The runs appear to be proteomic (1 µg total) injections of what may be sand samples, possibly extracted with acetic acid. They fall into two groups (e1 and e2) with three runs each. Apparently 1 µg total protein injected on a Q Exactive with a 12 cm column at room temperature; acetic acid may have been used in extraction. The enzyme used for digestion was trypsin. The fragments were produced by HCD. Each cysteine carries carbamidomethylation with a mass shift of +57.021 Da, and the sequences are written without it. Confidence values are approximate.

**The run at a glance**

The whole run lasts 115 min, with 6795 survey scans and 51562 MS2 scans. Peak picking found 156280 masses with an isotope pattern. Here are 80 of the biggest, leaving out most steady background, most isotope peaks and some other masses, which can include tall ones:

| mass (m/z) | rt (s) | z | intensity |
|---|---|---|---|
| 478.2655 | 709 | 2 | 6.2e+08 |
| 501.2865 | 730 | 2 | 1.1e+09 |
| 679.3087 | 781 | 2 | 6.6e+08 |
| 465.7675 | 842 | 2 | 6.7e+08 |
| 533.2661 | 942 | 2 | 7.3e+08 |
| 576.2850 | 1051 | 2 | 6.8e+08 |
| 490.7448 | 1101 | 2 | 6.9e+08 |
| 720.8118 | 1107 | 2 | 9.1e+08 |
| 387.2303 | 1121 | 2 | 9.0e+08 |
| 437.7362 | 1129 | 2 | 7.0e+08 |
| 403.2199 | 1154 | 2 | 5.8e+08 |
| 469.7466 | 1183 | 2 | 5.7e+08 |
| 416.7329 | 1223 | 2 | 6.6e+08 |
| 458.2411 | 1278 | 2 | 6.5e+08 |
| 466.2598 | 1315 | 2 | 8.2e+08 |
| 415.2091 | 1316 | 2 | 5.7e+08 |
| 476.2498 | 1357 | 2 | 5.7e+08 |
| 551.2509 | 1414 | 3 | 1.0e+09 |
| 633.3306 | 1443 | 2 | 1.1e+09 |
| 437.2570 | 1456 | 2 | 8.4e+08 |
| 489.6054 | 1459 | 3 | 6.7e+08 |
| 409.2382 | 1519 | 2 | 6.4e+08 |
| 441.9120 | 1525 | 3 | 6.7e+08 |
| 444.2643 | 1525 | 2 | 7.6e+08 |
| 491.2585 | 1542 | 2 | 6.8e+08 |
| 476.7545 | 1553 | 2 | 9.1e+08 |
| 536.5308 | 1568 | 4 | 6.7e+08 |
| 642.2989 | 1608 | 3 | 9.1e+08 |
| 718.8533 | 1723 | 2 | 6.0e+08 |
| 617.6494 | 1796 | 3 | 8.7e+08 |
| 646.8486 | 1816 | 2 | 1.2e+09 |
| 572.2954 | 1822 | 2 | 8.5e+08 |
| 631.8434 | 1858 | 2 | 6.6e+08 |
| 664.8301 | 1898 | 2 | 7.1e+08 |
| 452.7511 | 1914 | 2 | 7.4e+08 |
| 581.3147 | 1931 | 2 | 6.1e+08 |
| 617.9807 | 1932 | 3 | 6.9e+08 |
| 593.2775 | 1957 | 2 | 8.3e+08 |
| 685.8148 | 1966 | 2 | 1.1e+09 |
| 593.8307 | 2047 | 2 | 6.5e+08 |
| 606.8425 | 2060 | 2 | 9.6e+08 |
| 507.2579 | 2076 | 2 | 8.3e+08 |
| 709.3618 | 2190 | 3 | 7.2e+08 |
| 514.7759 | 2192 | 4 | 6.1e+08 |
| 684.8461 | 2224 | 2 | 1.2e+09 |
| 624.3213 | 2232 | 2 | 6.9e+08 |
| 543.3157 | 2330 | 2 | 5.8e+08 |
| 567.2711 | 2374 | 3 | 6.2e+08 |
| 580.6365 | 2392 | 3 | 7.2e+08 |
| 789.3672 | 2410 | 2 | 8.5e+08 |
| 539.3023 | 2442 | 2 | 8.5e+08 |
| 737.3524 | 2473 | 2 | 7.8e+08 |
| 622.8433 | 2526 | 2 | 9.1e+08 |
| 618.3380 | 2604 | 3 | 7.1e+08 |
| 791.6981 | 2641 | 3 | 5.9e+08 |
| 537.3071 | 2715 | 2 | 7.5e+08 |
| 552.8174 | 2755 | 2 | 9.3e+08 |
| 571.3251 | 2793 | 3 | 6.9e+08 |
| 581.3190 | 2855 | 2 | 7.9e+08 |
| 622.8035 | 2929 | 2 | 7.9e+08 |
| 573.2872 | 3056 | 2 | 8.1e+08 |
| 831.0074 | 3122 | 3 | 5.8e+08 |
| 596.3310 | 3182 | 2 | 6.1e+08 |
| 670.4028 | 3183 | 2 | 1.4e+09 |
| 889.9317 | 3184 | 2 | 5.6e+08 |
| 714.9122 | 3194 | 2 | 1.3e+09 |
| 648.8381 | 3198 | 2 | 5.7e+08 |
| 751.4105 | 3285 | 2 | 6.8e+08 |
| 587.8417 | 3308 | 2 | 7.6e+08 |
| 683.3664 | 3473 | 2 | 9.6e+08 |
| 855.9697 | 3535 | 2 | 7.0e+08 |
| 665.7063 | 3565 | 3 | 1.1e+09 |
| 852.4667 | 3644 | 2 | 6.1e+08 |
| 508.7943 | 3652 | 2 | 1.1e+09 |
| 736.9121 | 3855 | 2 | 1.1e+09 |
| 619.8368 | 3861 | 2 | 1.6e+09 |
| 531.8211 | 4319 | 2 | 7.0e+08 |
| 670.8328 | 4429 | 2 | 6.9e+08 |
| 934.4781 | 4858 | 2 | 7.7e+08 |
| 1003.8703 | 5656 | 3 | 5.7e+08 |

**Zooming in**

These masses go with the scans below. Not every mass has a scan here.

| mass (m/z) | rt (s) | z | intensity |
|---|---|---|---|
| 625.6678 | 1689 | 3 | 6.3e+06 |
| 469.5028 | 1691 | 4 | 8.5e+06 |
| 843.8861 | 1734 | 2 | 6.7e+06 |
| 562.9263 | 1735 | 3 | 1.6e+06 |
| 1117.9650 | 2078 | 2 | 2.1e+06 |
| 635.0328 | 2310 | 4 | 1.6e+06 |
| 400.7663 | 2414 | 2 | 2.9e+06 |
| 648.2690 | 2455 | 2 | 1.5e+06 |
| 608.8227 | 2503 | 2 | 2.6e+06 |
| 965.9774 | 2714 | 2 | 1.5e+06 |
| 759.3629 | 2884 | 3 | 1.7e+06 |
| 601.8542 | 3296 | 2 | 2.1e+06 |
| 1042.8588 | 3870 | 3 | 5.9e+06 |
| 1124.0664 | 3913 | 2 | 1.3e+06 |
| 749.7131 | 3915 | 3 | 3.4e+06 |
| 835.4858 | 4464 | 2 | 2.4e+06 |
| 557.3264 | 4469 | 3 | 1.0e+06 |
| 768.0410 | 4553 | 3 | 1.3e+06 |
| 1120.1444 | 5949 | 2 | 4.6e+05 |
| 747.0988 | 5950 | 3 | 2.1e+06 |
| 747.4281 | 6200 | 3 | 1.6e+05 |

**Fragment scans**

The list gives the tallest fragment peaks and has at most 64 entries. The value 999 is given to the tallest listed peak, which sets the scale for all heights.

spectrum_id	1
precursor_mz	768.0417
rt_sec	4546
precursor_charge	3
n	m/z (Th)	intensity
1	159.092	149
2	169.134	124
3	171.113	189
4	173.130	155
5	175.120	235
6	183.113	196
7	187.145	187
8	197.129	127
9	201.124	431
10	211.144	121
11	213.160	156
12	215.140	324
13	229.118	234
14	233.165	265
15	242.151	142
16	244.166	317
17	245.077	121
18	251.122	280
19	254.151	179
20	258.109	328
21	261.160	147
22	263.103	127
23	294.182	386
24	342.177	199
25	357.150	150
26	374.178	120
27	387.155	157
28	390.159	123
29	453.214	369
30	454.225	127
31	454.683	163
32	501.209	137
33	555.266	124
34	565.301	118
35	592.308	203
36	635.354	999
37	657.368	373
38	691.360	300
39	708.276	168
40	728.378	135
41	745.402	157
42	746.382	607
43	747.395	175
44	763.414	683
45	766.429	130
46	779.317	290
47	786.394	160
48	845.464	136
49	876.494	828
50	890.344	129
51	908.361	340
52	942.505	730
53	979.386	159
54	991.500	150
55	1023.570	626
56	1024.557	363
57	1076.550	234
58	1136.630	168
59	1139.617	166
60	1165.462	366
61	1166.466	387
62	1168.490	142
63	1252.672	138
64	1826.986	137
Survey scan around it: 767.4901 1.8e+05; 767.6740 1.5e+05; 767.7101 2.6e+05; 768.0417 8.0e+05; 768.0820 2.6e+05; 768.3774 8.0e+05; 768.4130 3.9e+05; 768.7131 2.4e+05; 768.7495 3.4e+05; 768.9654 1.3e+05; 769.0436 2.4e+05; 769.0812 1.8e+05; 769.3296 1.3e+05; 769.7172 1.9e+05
Leading candidate: MFGGGGSNAEAADLFIQGGNLFK picked at isotope +1
Probability correct: 99%
Labelled peaks:
mz,ion
294.18,y2 +FK
261.16,y4^2 +NL
635.35,y6 +GG
763.41,y7 +Q
876.49,y8 +I
1023.57,y9 +F
708.28,b8
779.32,b9 +A
908.36,b10 +E
979.39,b11 +A
1165.46,b13 +AD
746.38,y7-NH3
890.34,b10-H2O
251.12,a2
258.11,internal AAD
342.18,internal GGNL
357.15,internal QGGN
387.16,internal EAAD
1166.47,b13 M+1

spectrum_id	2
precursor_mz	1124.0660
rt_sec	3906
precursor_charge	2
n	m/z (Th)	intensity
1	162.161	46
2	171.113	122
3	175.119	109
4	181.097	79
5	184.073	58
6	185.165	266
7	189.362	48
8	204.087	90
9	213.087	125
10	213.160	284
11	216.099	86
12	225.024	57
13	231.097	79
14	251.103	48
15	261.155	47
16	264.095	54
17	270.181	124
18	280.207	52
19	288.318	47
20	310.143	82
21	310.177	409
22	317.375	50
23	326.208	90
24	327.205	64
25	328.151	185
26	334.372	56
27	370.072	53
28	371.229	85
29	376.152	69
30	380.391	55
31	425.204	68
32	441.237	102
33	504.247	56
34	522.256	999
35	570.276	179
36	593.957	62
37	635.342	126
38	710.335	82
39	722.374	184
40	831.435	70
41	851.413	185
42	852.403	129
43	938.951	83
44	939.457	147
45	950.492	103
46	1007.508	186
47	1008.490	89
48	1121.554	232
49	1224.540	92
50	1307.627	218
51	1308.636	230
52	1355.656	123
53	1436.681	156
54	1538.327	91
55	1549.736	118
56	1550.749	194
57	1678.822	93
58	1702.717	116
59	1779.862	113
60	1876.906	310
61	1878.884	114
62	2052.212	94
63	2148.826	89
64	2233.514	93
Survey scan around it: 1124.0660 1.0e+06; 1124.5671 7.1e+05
Leading candidate: VLGTPTELEWNGVESLPDYK
Probability correct: 99%
Labelled peaks:
mz,ion
310.18,y2 +YK
425.20,y3 +D
522.26,y4 +P
635.34,y5 +L
722.37,y6 +S
851.41,y7 +E
950.49,y8 +V
1007.51,y9 +G
1121.55,y10 +N
1307.63,y11 +W
1436.68,y12 +E
1549.74,y13 +L
1678.82,y14 +E
1779.86,y15 +T
1876.91,y16 +P
938.95,y16^2
213.16,b2 +VL
270.18,b3 +G
371.23,b4 +T
504.25,y4-H2O
710.34,y12-NH3^2
185.17,a2
171.11,internal LG
213.09,internal PD
231.10,internal TE
310.14,internal PTE-H2O
328.15,internal PTE
376.15,internal PDY
441.24,internal PTEL
570.28,internal PTELE
939.46,y16^2 M+1
1308.64,y11 M+1
1550.75,y13 M+1

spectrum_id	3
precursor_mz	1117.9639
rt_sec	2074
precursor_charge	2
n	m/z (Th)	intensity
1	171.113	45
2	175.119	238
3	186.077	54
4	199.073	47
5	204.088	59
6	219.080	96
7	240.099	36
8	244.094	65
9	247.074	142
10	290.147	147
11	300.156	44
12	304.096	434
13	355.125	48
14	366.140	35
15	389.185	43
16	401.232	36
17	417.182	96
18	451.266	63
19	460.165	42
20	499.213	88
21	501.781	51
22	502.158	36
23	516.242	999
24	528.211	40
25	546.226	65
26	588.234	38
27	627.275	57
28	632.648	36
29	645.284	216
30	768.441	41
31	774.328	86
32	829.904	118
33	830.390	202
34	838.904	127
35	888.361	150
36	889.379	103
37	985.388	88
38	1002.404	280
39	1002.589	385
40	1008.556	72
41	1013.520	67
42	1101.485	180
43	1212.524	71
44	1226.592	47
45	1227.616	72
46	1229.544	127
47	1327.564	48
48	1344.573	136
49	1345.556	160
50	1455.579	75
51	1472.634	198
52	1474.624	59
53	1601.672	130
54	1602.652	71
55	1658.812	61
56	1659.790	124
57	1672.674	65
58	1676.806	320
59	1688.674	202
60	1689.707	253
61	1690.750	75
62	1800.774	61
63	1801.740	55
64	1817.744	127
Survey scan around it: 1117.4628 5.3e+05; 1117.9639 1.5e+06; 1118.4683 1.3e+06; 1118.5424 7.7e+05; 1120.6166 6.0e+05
Leading candidate: unknown

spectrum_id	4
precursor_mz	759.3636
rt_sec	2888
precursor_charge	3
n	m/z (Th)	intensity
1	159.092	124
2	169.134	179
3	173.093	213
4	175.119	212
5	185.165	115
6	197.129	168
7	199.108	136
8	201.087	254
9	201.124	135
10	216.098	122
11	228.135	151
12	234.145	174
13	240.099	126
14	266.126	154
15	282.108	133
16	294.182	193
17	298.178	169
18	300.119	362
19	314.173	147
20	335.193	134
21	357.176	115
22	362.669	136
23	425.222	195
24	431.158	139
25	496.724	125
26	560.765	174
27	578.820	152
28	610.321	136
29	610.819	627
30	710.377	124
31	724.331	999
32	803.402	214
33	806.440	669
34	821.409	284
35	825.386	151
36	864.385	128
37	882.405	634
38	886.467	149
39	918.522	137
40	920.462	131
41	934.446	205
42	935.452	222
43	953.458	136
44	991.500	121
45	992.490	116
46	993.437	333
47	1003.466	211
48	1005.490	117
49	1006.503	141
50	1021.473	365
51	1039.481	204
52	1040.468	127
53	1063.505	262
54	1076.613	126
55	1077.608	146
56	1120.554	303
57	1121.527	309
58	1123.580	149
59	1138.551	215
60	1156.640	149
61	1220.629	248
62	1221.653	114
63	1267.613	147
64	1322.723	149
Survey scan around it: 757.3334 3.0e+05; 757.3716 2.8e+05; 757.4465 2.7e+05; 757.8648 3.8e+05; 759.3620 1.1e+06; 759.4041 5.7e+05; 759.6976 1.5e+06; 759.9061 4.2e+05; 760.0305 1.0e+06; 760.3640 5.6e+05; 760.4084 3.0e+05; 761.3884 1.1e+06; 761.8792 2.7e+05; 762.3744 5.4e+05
Leading candidate: EAILEHQMSVQQGTPSDMFK
Probability correct: 99%
Labelled peaks:
mz,ion
294.18,y2 +FK
425.22,y3 +M
724.33,y6 +PSD
362.67,y6^2
825.39,y7 +T
882.41,y8 +G
201.09,b2 +EA
314.17,b3 +I
821.41,b7
1039.48,b9 +MS
1138.55,b10 +V
864.39,y8-H2O
993.44,y9-NH3
496.72,y9-H2O^2
560.77,y10-H2O^2
803.40,b7-H2O
934.45,b8-H2O
1021.47,b9-H2O
1120.55,b10-H2O
1121.53,b10-NH3
173.09,a2
199.11,internal TP
228.14,internal VQ
266.13,internal HQ
282.11,internal PSD-H2O
300.12,internal PSD
431.16,internal PSDM
935.45,b8-H2O M+1

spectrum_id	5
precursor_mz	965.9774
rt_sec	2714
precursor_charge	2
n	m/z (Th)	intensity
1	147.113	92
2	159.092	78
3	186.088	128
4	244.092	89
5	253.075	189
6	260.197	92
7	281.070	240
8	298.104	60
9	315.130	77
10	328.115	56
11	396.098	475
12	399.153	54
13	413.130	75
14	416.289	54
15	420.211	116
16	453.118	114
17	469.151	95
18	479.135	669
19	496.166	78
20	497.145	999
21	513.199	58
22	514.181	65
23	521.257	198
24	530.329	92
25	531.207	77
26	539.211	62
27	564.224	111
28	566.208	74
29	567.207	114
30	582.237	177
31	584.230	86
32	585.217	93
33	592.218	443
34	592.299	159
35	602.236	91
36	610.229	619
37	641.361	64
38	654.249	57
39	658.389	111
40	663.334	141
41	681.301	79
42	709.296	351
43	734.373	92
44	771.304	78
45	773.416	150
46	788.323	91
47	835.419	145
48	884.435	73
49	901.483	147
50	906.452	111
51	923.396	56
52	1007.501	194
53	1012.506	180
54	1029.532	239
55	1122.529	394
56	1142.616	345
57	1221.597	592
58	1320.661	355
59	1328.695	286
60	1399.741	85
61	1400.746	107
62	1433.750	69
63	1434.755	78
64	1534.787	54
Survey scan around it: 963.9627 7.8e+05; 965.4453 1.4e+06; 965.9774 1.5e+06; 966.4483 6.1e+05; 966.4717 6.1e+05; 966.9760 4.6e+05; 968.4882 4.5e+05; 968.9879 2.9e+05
Leading candidate: ANEDTAWIQQDQNGVLK picked at isotope +1
Probability correct: 99%
Labelled peaks:
mz,ion
147.11,y1 +K
260.20,y2 +L
416.29,y4 +GV
530.33,y5 +N
658.39,y6 +Q
773.42,y7 +D
901.48,y8 +Q
1029.53,y9 +Q
1142.62,y10 +I
1328.70,y11 +W
1399.74,y12 +A
186.09,b2 +AN
315.13,b3 +E
531.21,b5 +DT
602.24,b6 +A
788.32,b7 +W
641.36,y6-NH3
1012.51,y9-NH3
298.10,b3-NH3
413.13,b4-NH3
513.20,b5-H2O
514.18,b5-NH3
584.23,b6-H2O
585.22,b6-NH3
771.30,b7-NH3
159.09,Imm-W
1400.75,y12 M+1

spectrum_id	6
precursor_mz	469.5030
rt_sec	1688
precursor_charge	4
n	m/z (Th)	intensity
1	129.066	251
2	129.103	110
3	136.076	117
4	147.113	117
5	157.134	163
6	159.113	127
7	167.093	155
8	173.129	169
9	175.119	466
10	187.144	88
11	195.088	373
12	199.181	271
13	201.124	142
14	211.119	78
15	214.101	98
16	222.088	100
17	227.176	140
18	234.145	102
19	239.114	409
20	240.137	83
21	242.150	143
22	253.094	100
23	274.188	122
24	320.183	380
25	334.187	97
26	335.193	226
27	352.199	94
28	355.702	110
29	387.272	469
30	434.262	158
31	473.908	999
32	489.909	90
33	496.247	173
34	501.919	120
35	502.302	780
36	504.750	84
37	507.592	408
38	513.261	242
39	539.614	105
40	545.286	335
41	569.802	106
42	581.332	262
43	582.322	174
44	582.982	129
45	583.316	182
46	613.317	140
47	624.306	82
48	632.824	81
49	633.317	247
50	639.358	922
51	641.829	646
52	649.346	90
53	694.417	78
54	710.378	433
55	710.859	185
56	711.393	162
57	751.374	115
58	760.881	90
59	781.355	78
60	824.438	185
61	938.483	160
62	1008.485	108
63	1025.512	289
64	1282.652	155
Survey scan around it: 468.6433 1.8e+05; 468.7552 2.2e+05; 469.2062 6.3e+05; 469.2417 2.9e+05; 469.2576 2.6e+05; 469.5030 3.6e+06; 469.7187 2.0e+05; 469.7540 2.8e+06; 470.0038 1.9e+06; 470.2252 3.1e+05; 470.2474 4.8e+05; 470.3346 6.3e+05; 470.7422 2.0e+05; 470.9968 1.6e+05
Leading candidate: GAILTHGSLSNNAHDIVR
Probability correct: 99%
Labelled peaks:
mz,ion
175.12,y1 +R
274.19,y2 +V
387.27,y3 +I
502.30,y4 +D
639.36,y5 +H
320.18,y5^2
355.70,y6^2 +A
824.44,y7 +N
938.48,y8 +N
1025.51,y9 +S
513.26,y9^2
569.80,y10^2 +L
613.32,y11^2 +S
1282.65,y12 +G
641.83,y12^2
473.91,y13^3 +H
760.88,y14^2 +T
507.59,y14^3
545.29,y15^3 +L
582.98,y16^3 +I
129.07,b2 +GA
242.15,b3 +I
1008.49,y9-NH3
504.75,y9-NH3^2
632.82,y12-H2O^2
633.32,y12-NH3^2
167.09,internal HG-CO
173.13,internal SL-CO
195.09,internal HG
199.18,internal IL-CO
201.12,internal SL
211.12,internal TH-CO
227.18,internal IL
239.11,internal TH
253.09,internal HD
334.19,internal LTH-H2O
352.20,internal LTH
583.32,y16^3 M+1

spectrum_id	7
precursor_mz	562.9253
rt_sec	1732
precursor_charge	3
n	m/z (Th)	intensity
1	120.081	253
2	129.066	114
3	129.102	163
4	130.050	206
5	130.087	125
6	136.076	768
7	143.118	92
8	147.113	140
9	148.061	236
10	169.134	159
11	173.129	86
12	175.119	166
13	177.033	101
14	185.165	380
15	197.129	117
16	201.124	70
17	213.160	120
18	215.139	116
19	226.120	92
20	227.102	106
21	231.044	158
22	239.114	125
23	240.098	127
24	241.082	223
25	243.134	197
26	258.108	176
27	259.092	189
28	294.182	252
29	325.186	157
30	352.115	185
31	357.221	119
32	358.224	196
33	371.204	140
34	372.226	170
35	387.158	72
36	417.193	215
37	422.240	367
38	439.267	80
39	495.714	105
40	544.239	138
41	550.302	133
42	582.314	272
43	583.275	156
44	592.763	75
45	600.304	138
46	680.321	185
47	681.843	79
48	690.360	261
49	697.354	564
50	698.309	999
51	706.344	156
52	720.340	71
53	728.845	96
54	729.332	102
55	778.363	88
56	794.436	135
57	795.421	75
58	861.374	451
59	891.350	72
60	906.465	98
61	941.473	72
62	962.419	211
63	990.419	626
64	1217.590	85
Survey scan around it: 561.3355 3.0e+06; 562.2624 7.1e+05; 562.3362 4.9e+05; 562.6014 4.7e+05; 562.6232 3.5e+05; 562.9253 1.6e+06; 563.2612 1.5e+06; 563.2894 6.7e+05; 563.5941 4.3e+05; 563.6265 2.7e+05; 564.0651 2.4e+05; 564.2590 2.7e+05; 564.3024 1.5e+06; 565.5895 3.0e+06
Leading candidate: VDRPDDYEPPVQQE
Probability correct: 99%
Labelled peaks:
mz,ion
148.06,y1 +E
600.30,y5
697.35,y6 +P
371.20,b3 +VDR
583.28,b5 +PD
698.31,b6 +D
861.37,b7 +Y
990.42,b8 +E
495.71,b8^2
544.24,b9^2 +P
592.76,b10^2 +P
130.05,y1-H2O
258.11,y2-H2O
259.09,y2-NH3
680.32,y6-NH3
226.12,b4-NH3^2
962.42,a8
169.13,internal PV-CO
197.13,internal PV
227.10,internal EP
294.18,internal PPV
325.19,internal PVQ
422.24,internal PPVQ
550.30,internal PPVQQ
136.08,Imm-Y

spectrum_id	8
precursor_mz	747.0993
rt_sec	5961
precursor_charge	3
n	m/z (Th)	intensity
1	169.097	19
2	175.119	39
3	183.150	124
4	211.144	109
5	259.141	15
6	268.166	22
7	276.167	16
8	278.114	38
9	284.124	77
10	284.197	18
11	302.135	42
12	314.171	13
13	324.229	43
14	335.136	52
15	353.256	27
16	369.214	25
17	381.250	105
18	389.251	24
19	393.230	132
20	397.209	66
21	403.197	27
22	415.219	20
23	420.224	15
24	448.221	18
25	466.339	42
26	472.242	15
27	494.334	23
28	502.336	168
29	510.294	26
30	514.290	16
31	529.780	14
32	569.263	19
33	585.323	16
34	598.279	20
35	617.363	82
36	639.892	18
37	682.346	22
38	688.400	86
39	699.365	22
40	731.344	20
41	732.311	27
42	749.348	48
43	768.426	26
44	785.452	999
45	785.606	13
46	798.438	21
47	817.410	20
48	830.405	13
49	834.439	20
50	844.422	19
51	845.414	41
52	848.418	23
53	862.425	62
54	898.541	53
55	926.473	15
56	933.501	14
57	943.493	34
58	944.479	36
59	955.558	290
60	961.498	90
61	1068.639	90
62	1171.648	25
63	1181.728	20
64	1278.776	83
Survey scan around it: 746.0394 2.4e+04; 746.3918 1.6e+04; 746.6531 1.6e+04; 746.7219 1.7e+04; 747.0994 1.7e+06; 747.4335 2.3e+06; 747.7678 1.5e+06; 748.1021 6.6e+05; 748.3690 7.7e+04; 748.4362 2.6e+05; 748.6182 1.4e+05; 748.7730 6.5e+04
Leading candidate: YNGITEALVPLLGIPADLITR
Probability correct: 99%
Labelled peaks:
mz,ion
175.12,y1 +R
276.17,y2 +T
389.25,y3 +I
502.34,y4 +L
617.36,y5 +D
688.40,y6 +A
785.45,y7 +P
393.23,y7^2
898.54,y8 +I
955.56,y9 +G
1068.64,y10 +L
1181.73,y11 +L
1278.78,y12 +P
639.89,y12^2
278.11,b2 +YN
335.14,b3 +G
448.22,b4 +I
749.35,b7 +TEA
862.43,b8 +L
961.50,b9 +V
1171.65,b11 +PL
259.14,y2-NH3
768.43,y7-NH3
844.42,b8-H2O
845.41,b8-NH3
943.49,b9-H2O
944.48,b9-NH3
420.22,a4
834.44,a8
933.50,a9
169.10,internal PA
183.15,internal PL-CO
211.14,internal PL
268.17,internal GIP
284.12,internal PAD
284.20,internal ALV
302.14,internal TEA
314.17,internal EAL
324.23,internal PLL
381.25,internal ALVP
397.21,internal IPAD
415.22,internal ITEA
494.33,internal PLLGI
510.29,internal PADLI

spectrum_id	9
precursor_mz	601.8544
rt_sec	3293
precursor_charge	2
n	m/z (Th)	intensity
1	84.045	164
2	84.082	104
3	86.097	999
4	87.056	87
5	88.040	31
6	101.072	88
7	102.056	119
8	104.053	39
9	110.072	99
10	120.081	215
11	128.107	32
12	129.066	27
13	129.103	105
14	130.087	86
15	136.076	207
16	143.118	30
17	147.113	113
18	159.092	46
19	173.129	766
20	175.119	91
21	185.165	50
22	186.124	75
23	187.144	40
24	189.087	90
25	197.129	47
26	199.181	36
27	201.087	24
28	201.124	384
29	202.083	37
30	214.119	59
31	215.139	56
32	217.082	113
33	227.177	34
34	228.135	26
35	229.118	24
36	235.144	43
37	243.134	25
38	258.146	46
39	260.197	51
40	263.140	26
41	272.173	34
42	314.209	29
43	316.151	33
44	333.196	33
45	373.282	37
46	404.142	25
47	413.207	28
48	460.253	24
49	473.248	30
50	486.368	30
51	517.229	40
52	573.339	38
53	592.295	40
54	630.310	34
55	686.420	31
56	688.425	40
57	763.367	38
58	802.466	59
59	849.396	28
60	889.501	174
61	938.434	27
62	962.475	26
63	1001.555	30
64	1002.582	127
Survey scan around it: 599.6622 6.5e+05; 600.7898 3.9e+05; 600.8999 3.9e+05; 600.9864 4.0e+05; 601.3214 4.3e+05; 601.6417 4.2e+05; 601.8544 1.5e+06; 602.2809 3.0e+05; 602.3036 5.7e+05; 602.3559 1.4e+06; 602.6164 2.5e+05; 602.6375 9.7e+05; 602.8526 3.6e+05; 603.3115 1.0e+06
Leading candidate: SLLSNSDLLLK
Probability correct: 99%
Labelled peaks:
mz,ion
147.11,y1 +K
260.20,y2 +L
373.28,y3 +L
486.37,y4 +L
688.43,y6 +SD
802.47,y7 +N
889.50,y8 +S
1002.58,y9 +L
201.12,b2 +SL
314.21,b3 +L
129.10,y1-H2O
130.09,y1-NH3
173.13,a2
199.18,internal LL-CO
202.08,internal SN
227.18,internal LL
229.12,internal DL
316.15,internal SDL
404.14,internal SNSD
84.08,Imm-K-NH3
86.10,Imm-L/I
87.06,Imm-N
88.04,Imm-D

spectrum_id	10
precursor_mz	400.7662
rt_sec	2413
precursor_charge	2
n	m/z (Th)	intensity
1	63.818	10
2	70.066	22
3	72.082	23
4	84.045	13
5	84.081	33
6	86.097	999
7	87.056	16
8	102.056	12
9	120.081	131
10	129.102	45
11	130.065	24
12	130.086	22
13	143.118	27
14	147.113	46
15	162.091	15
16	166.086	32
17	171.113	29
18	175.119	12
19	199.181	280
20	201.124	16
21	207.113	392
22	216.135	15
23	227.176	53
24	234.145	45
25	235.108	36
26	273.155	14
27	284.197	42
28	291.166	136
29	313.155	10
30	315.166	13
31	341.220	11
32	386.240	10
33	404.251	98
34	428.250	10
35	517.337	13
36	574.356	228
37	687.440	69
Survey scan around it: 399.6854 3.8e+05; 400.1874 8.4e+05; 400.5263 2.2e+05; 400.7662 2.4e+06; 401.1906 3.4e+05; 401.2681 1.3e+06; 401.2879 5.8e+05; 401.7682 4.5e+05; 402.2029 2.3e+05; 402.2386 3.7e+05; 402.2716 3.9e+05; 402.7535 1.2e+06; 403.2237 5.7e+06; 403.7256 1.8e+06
Leading candidate: LLGIIGSK
Probability correct: 99%
Labelled peaks:
mz,ion
147.11,y1 +K
234.15,y2 +S
291.17,y3 +G
404.25,y4 +I
517.34,y5 +I
574.36,y6 +G
687.44,y7 +L
227.18,b2 +LL
284.20,b3 +G
129.10,y1-H2O
130.09,y1-NH3
216.14,y2-H2O
273.16,y3-H2O
386.24,y4-H2O
199.18,a2
143.12,internal LG-CO
171.11,internal LG
341.22,internal GIIG
84.08,Imm-K-NH3
86.10,Imm-L/I

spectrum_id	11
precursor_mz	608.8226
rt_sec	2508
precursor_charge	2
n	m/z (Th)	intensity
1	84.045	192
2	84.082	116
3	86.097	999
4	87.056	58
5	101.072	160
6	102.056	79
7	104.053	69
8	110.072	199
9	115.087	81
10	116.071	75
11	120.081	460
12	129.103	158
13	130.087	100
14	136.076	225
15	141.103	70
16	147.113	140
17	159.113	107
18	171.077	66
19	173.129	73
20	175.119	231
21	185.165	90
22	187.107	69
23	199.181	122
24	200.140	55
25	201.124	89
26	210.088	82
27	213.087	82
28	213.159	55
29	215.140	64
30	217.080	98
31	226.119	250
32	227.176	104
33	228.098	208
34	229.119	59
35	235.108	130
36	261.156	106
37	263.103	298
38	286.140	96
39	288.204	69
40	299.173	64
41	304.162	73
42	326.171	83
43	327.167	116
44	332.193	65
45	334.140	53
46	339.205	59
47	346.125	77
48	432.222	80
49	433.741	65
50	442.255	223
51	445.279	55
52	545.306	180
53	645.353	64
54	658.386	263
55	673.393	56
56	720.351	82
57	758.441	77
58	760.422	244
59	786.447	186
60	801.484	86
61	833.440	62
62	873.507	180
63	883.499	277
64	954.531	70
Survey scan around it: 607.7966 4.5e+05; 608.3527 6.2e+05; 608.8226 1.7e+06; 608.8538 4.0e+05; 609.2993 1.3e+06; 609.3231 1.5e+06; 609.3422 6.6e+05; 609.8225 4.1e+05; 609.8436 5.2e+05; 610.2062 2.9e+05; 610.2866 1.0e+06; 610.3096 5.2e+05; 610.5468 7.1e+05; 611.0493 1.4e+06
Leading candidate: FDAPQIIQER
Probability correct: 99%
Labelled peaks:
mz,ion
175.12,y1 +R
304.16,y2 +E
432.22,y3 +Q
545.31,y4 +I
658.39,y5 +I
786.45,y6 +Q
883.50,y7 +P
442.26,y7^2
954.53,y8 +A
263.10,b2 +FD
334.14,b3 +A
433.74,y7-NH3^2
235.11,a2
199.18,internal II-CO
226.12,internal PQ
227.18,internal II
339.21,internal PQI
84.05,Imm-E-H2O
86.10,Imm-L/I
101.07,Imm-Q
102.06,Imm-E
120.08,Imm-F

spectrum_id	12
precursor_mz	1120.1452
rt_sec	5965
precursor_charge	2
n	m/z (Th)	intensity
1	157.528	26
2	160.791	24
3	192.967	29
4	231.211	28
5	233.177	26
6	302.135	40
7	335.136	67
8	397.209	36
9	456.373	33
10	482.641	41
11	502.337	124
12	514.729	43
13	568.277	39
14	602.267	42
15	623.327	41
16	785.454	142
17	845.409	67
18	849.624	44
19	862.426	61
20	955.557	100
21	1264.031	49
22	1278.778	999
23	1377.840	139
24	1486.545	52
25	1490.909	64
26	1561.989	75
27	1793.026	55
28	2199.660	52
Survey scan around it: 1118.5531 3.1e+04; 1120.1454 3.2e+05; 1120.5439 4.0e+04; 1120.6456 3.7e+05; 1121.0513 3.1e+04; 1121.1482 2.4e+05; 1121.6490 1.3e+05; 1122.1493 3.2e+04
The same neutral mass as scan 8, at another charge and at about the same time. Recurring here: scan 8's b3, b8, y4, y7, y9 and y12.
Leading candidate: YNGITEALVPLLGIPADLITR
Probability correct: 90%
Labelled peaks:
mz,ion
502.34,y4
785.45,y7 +PAD
955.56,y9 +GI
1278.78,y12 +PLL
1377.84,y13 +V
1490.91,y14 +L
1561.99,y15 +A
335.14,b3 +YNG
862.43,b8
845.41,b8-NH3
302.14,internal TEA
397.21,internal IPAD

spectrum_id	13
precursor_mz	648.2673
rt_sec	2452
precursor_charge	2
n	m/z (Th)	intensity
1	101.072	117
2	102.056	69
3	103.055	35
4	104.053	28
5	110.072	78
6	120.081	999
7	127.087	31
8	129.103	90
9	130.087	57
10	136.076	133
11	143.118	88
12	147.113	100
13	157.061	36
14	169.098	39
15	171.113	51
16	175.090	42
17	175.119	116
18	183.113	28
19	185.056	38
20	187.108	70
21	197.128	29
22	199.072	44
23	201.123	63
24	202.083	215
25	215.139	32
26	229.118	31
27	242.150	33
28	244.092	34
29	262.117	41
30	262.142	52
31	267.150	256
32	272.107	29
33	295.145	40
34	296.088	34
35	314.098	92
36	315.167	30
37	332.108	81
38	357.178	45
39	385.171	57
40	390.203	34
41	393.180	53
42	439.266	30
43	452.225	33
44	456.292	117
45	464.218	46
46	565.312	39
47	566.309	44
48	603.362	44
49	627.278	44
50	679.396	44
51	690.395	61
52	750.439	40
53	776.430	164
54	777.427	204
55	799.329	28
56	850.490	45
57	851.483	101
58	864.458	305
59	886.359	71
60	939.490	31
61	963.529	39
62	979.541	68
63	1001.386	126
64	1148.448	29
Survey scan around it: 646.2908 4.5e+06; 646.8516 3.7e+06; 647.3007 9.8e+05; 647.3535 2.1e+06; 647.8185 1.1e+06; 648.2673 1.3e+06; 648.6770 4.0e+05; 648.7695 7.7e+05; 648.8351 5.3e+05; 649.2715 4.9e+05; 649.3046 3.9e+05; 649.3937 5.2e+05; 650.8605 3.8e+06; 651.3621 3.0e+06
Leading candidate: FFDSGDYAMDK
Probability correct: 99%
Labelled peaks:
mz,ion
147.11,y1 +K
262.14,y2 +D
393.18,y3 +M
464.22,y4 +A
627.28,y5 +Y
799.33,y7 +GD
886.36,y8 +S
1001.39,y9 +D
1148.45,y10 +F
295.15,b2 +FF
129.10,y1-H2O
130.09,y1-NH3
267.15,a2
104.05,Imm-M
120.08,Imm-F
136.08,Imm-Y

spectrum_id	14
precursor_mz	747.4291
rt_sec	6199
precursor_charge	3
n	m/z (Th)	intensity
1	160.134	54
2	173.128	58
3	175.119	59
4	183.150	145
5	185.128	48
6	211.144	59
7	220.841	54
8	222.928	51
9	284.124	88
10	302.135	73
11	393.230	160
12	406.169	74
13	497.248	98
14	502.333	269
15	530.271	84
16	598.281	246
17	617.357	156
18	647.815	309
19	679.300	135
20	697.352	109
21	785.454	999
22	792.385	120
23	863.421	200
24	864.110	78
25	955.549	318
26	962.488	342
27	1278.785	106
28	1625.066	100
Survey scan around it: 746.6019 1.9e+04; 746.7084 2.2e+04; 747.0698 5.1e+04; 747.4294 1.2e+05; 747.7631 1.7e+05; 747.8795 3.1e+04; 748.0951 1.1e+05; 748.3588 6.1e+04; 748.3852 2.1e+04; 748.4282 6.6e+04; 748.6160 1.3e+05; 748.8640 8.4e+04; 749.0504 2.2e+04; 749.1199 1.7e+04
Against scan 8, this peptide measures about 0.99 Da heavier. Shared peaks include scan 8's y1, y4, y5, y7, y7^2, y9 and y12. Moved by the same mass: scan 8's b8 to 863.42, b9 to 962.49.
Leading candidate: YN[Deamidated]GITEALVPLLGIPADLITR
Probability correct: 85%
Labelled peaks:
mz,ion
175.12,y1 +R
502.33,y4 +LIT
617.36,y5 +D
785.45,y7 +PA
393.23,y7^2
955.55,y9 +GI
1278.79,y12 +PLL
679.30,b6
863.42,b8 +AL
962.49,b9 +V
183.15,internal PL-CO
185.13,internal AL
211.14,internal PL
284.12,internal PAD
302.14,internal TEA

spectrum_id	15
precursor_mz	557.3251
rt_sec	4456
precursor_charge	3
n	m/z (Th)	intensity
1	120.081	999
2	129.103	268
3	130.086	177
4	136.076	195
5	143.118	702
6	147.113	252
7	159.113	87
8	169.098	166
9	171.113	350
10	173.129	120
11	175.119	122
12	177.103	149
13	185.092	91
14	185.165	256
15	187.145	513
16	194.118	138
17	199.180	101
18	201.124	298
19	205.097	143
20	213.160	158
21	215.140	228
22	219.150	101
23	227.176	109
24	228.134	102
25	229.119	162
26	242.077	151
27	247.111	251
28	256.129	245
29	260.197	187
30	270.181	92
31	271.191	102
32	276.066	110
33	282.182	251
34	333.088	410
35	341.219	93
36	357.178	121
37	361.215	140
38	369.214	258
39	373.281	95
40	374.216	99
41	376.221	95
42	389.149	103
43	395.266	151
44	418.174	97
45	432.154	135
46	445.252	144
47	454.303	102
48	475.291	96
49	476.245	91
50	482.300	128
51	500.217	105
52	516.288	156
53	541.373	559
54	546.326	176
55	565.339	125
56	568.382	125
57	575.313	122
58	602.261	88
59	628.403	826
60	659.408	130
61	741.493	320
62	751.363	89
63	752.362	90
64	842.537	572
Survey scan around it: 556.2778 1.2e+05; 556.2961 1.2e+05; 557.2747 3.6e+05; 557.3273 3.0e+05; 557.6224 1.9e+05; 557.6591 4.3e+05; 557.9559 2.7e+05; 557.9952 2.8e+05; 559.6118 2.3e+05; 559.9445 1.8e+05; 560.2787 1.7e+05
Leading candidate: GLVGCDLLTISPALLK
Probability correct: 99%
Labelled peaks:
mz,ion
147.11,y1 +K
260.20,y2 +L
373.28,y3 +L
187.15,y3^2
541.37,y5 +PA
271.19,y5^2
628.40,y6 +S
741.49,y7 +I
842.54,y8 +T
171.11,b2 +GL
270.18,b3 +V
602.26,b6 +GCD
129.10,y1-H2O
130.09,y1-NH3
143.12,a2
256.13,internal SPA
282.18,internal PAL
333.09,internal GCD
369.21,internal ISPA
389.15,internal CDL
395.27,internal PALL
432.15,internal VGCD

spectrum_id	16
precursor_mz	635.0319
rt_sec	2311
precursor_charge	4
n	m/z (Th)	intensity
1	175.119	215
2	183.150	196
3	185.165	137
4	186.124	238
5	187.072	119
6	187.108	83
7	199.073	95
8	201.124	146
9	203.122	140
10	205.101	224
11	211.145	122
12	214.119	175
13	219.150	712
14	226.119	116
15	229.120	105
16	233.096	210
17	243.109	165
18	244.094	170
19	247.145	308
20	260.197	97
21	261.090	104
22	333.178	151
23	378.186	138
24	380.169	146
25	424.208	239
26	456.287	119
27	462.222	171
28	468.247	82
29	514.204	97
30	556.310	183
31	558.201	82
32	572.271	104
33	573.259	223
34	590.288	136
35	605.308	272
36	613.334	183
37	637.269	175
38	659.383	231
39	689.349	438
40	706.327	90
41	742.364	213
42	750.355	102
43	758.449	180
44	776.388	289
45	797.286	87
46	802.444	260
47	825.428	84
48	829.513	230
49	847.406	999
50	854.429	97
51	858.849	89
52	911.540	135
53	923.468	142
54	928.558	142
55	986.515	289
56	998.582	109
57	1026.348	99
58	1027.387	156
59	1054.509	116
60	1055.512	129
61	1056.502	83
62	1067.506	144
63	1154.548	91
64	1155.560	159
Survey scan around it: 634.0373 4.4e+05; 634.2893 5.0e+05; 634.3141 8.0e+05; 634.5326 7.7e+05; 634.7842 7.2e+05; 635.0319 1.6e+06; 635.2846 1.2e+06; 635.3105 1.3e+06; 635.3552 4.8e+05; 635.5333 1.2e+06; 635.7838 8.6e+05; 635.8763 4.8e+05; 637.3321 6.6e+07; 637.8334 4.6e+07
Leading candidate: FVMVPHGTDCECSAVPLEQHHS
Probability correct: 90%
Labelled peaks:
mz,ion
243.11,y2 +HS
380.17,y3 +H
637.27,y5 +EQ
750.36,y6 +L
847.41,y7 +P
424.21,y7^2
247.15,b2 +FV
378.19,b3 +M
219.15,a2
468.25,internal PLEQ
605.31,internal PLEQH
742.36,internal PLEQHH
Probably mixed in: NVMFYGPPGTGK [z=2] - b2 214.12, y6 556.31, y7 613.33, y9 923.47, y10 1054.51

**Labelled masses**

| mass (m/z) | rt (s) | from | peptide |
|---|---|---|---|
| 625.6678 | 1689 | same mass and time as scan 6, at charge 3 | GAILTHGSLSNNAHDIVR |
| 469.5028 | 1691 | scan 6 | GAILTHGSLSNNAHDIVR |
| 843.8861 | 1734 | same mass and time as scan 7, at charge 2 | VDRPDDYEPPVQQE |
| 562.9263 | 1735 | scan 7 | VDRPDDYEPPVQQE |
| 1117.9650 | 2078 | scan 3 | no label |
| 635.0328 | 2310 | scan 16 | FVMVPHGTDCECSAVPLEQHHS |
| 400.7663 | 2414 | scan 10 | LLGIIGSK |
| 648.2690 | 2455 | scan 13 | FFDSGDYAMDK |
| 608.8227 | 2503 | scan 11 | FDAPQIIQER |
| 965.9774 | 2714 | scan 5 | ANEDTAWIQQDQNGVLK picked at isotope +1 |
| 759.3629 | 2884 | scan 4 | EAILEHQMSVQQGTPSDMFK |
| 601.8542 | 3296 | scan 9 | SLLSNSDLLLK |
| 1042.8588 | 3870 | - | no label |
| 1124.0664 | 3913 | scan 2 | VLGTPTELEWNGVESLPDYK |
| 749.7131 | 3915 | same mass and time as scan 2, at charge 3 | VLGTPTELEWNGVESLPDYK |
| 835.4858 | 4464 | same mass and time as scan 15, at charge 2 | GLVGCDLLTISPALLK |
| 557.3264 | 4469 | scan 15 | GLVGCDLLTISPALLK |
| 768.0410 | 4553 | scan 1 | MFGGGGSNAEAADLFIQGGNLFK picked at isotope +1 |
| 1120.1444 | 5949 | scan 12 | YNGITEALVPLLGIPADLITR |
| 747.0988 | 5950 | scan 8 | YNGITEALVPLLGIPADLITR |
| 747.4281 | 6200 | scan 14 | YN[Deamidated]GITEALVPLLGIPADLITR |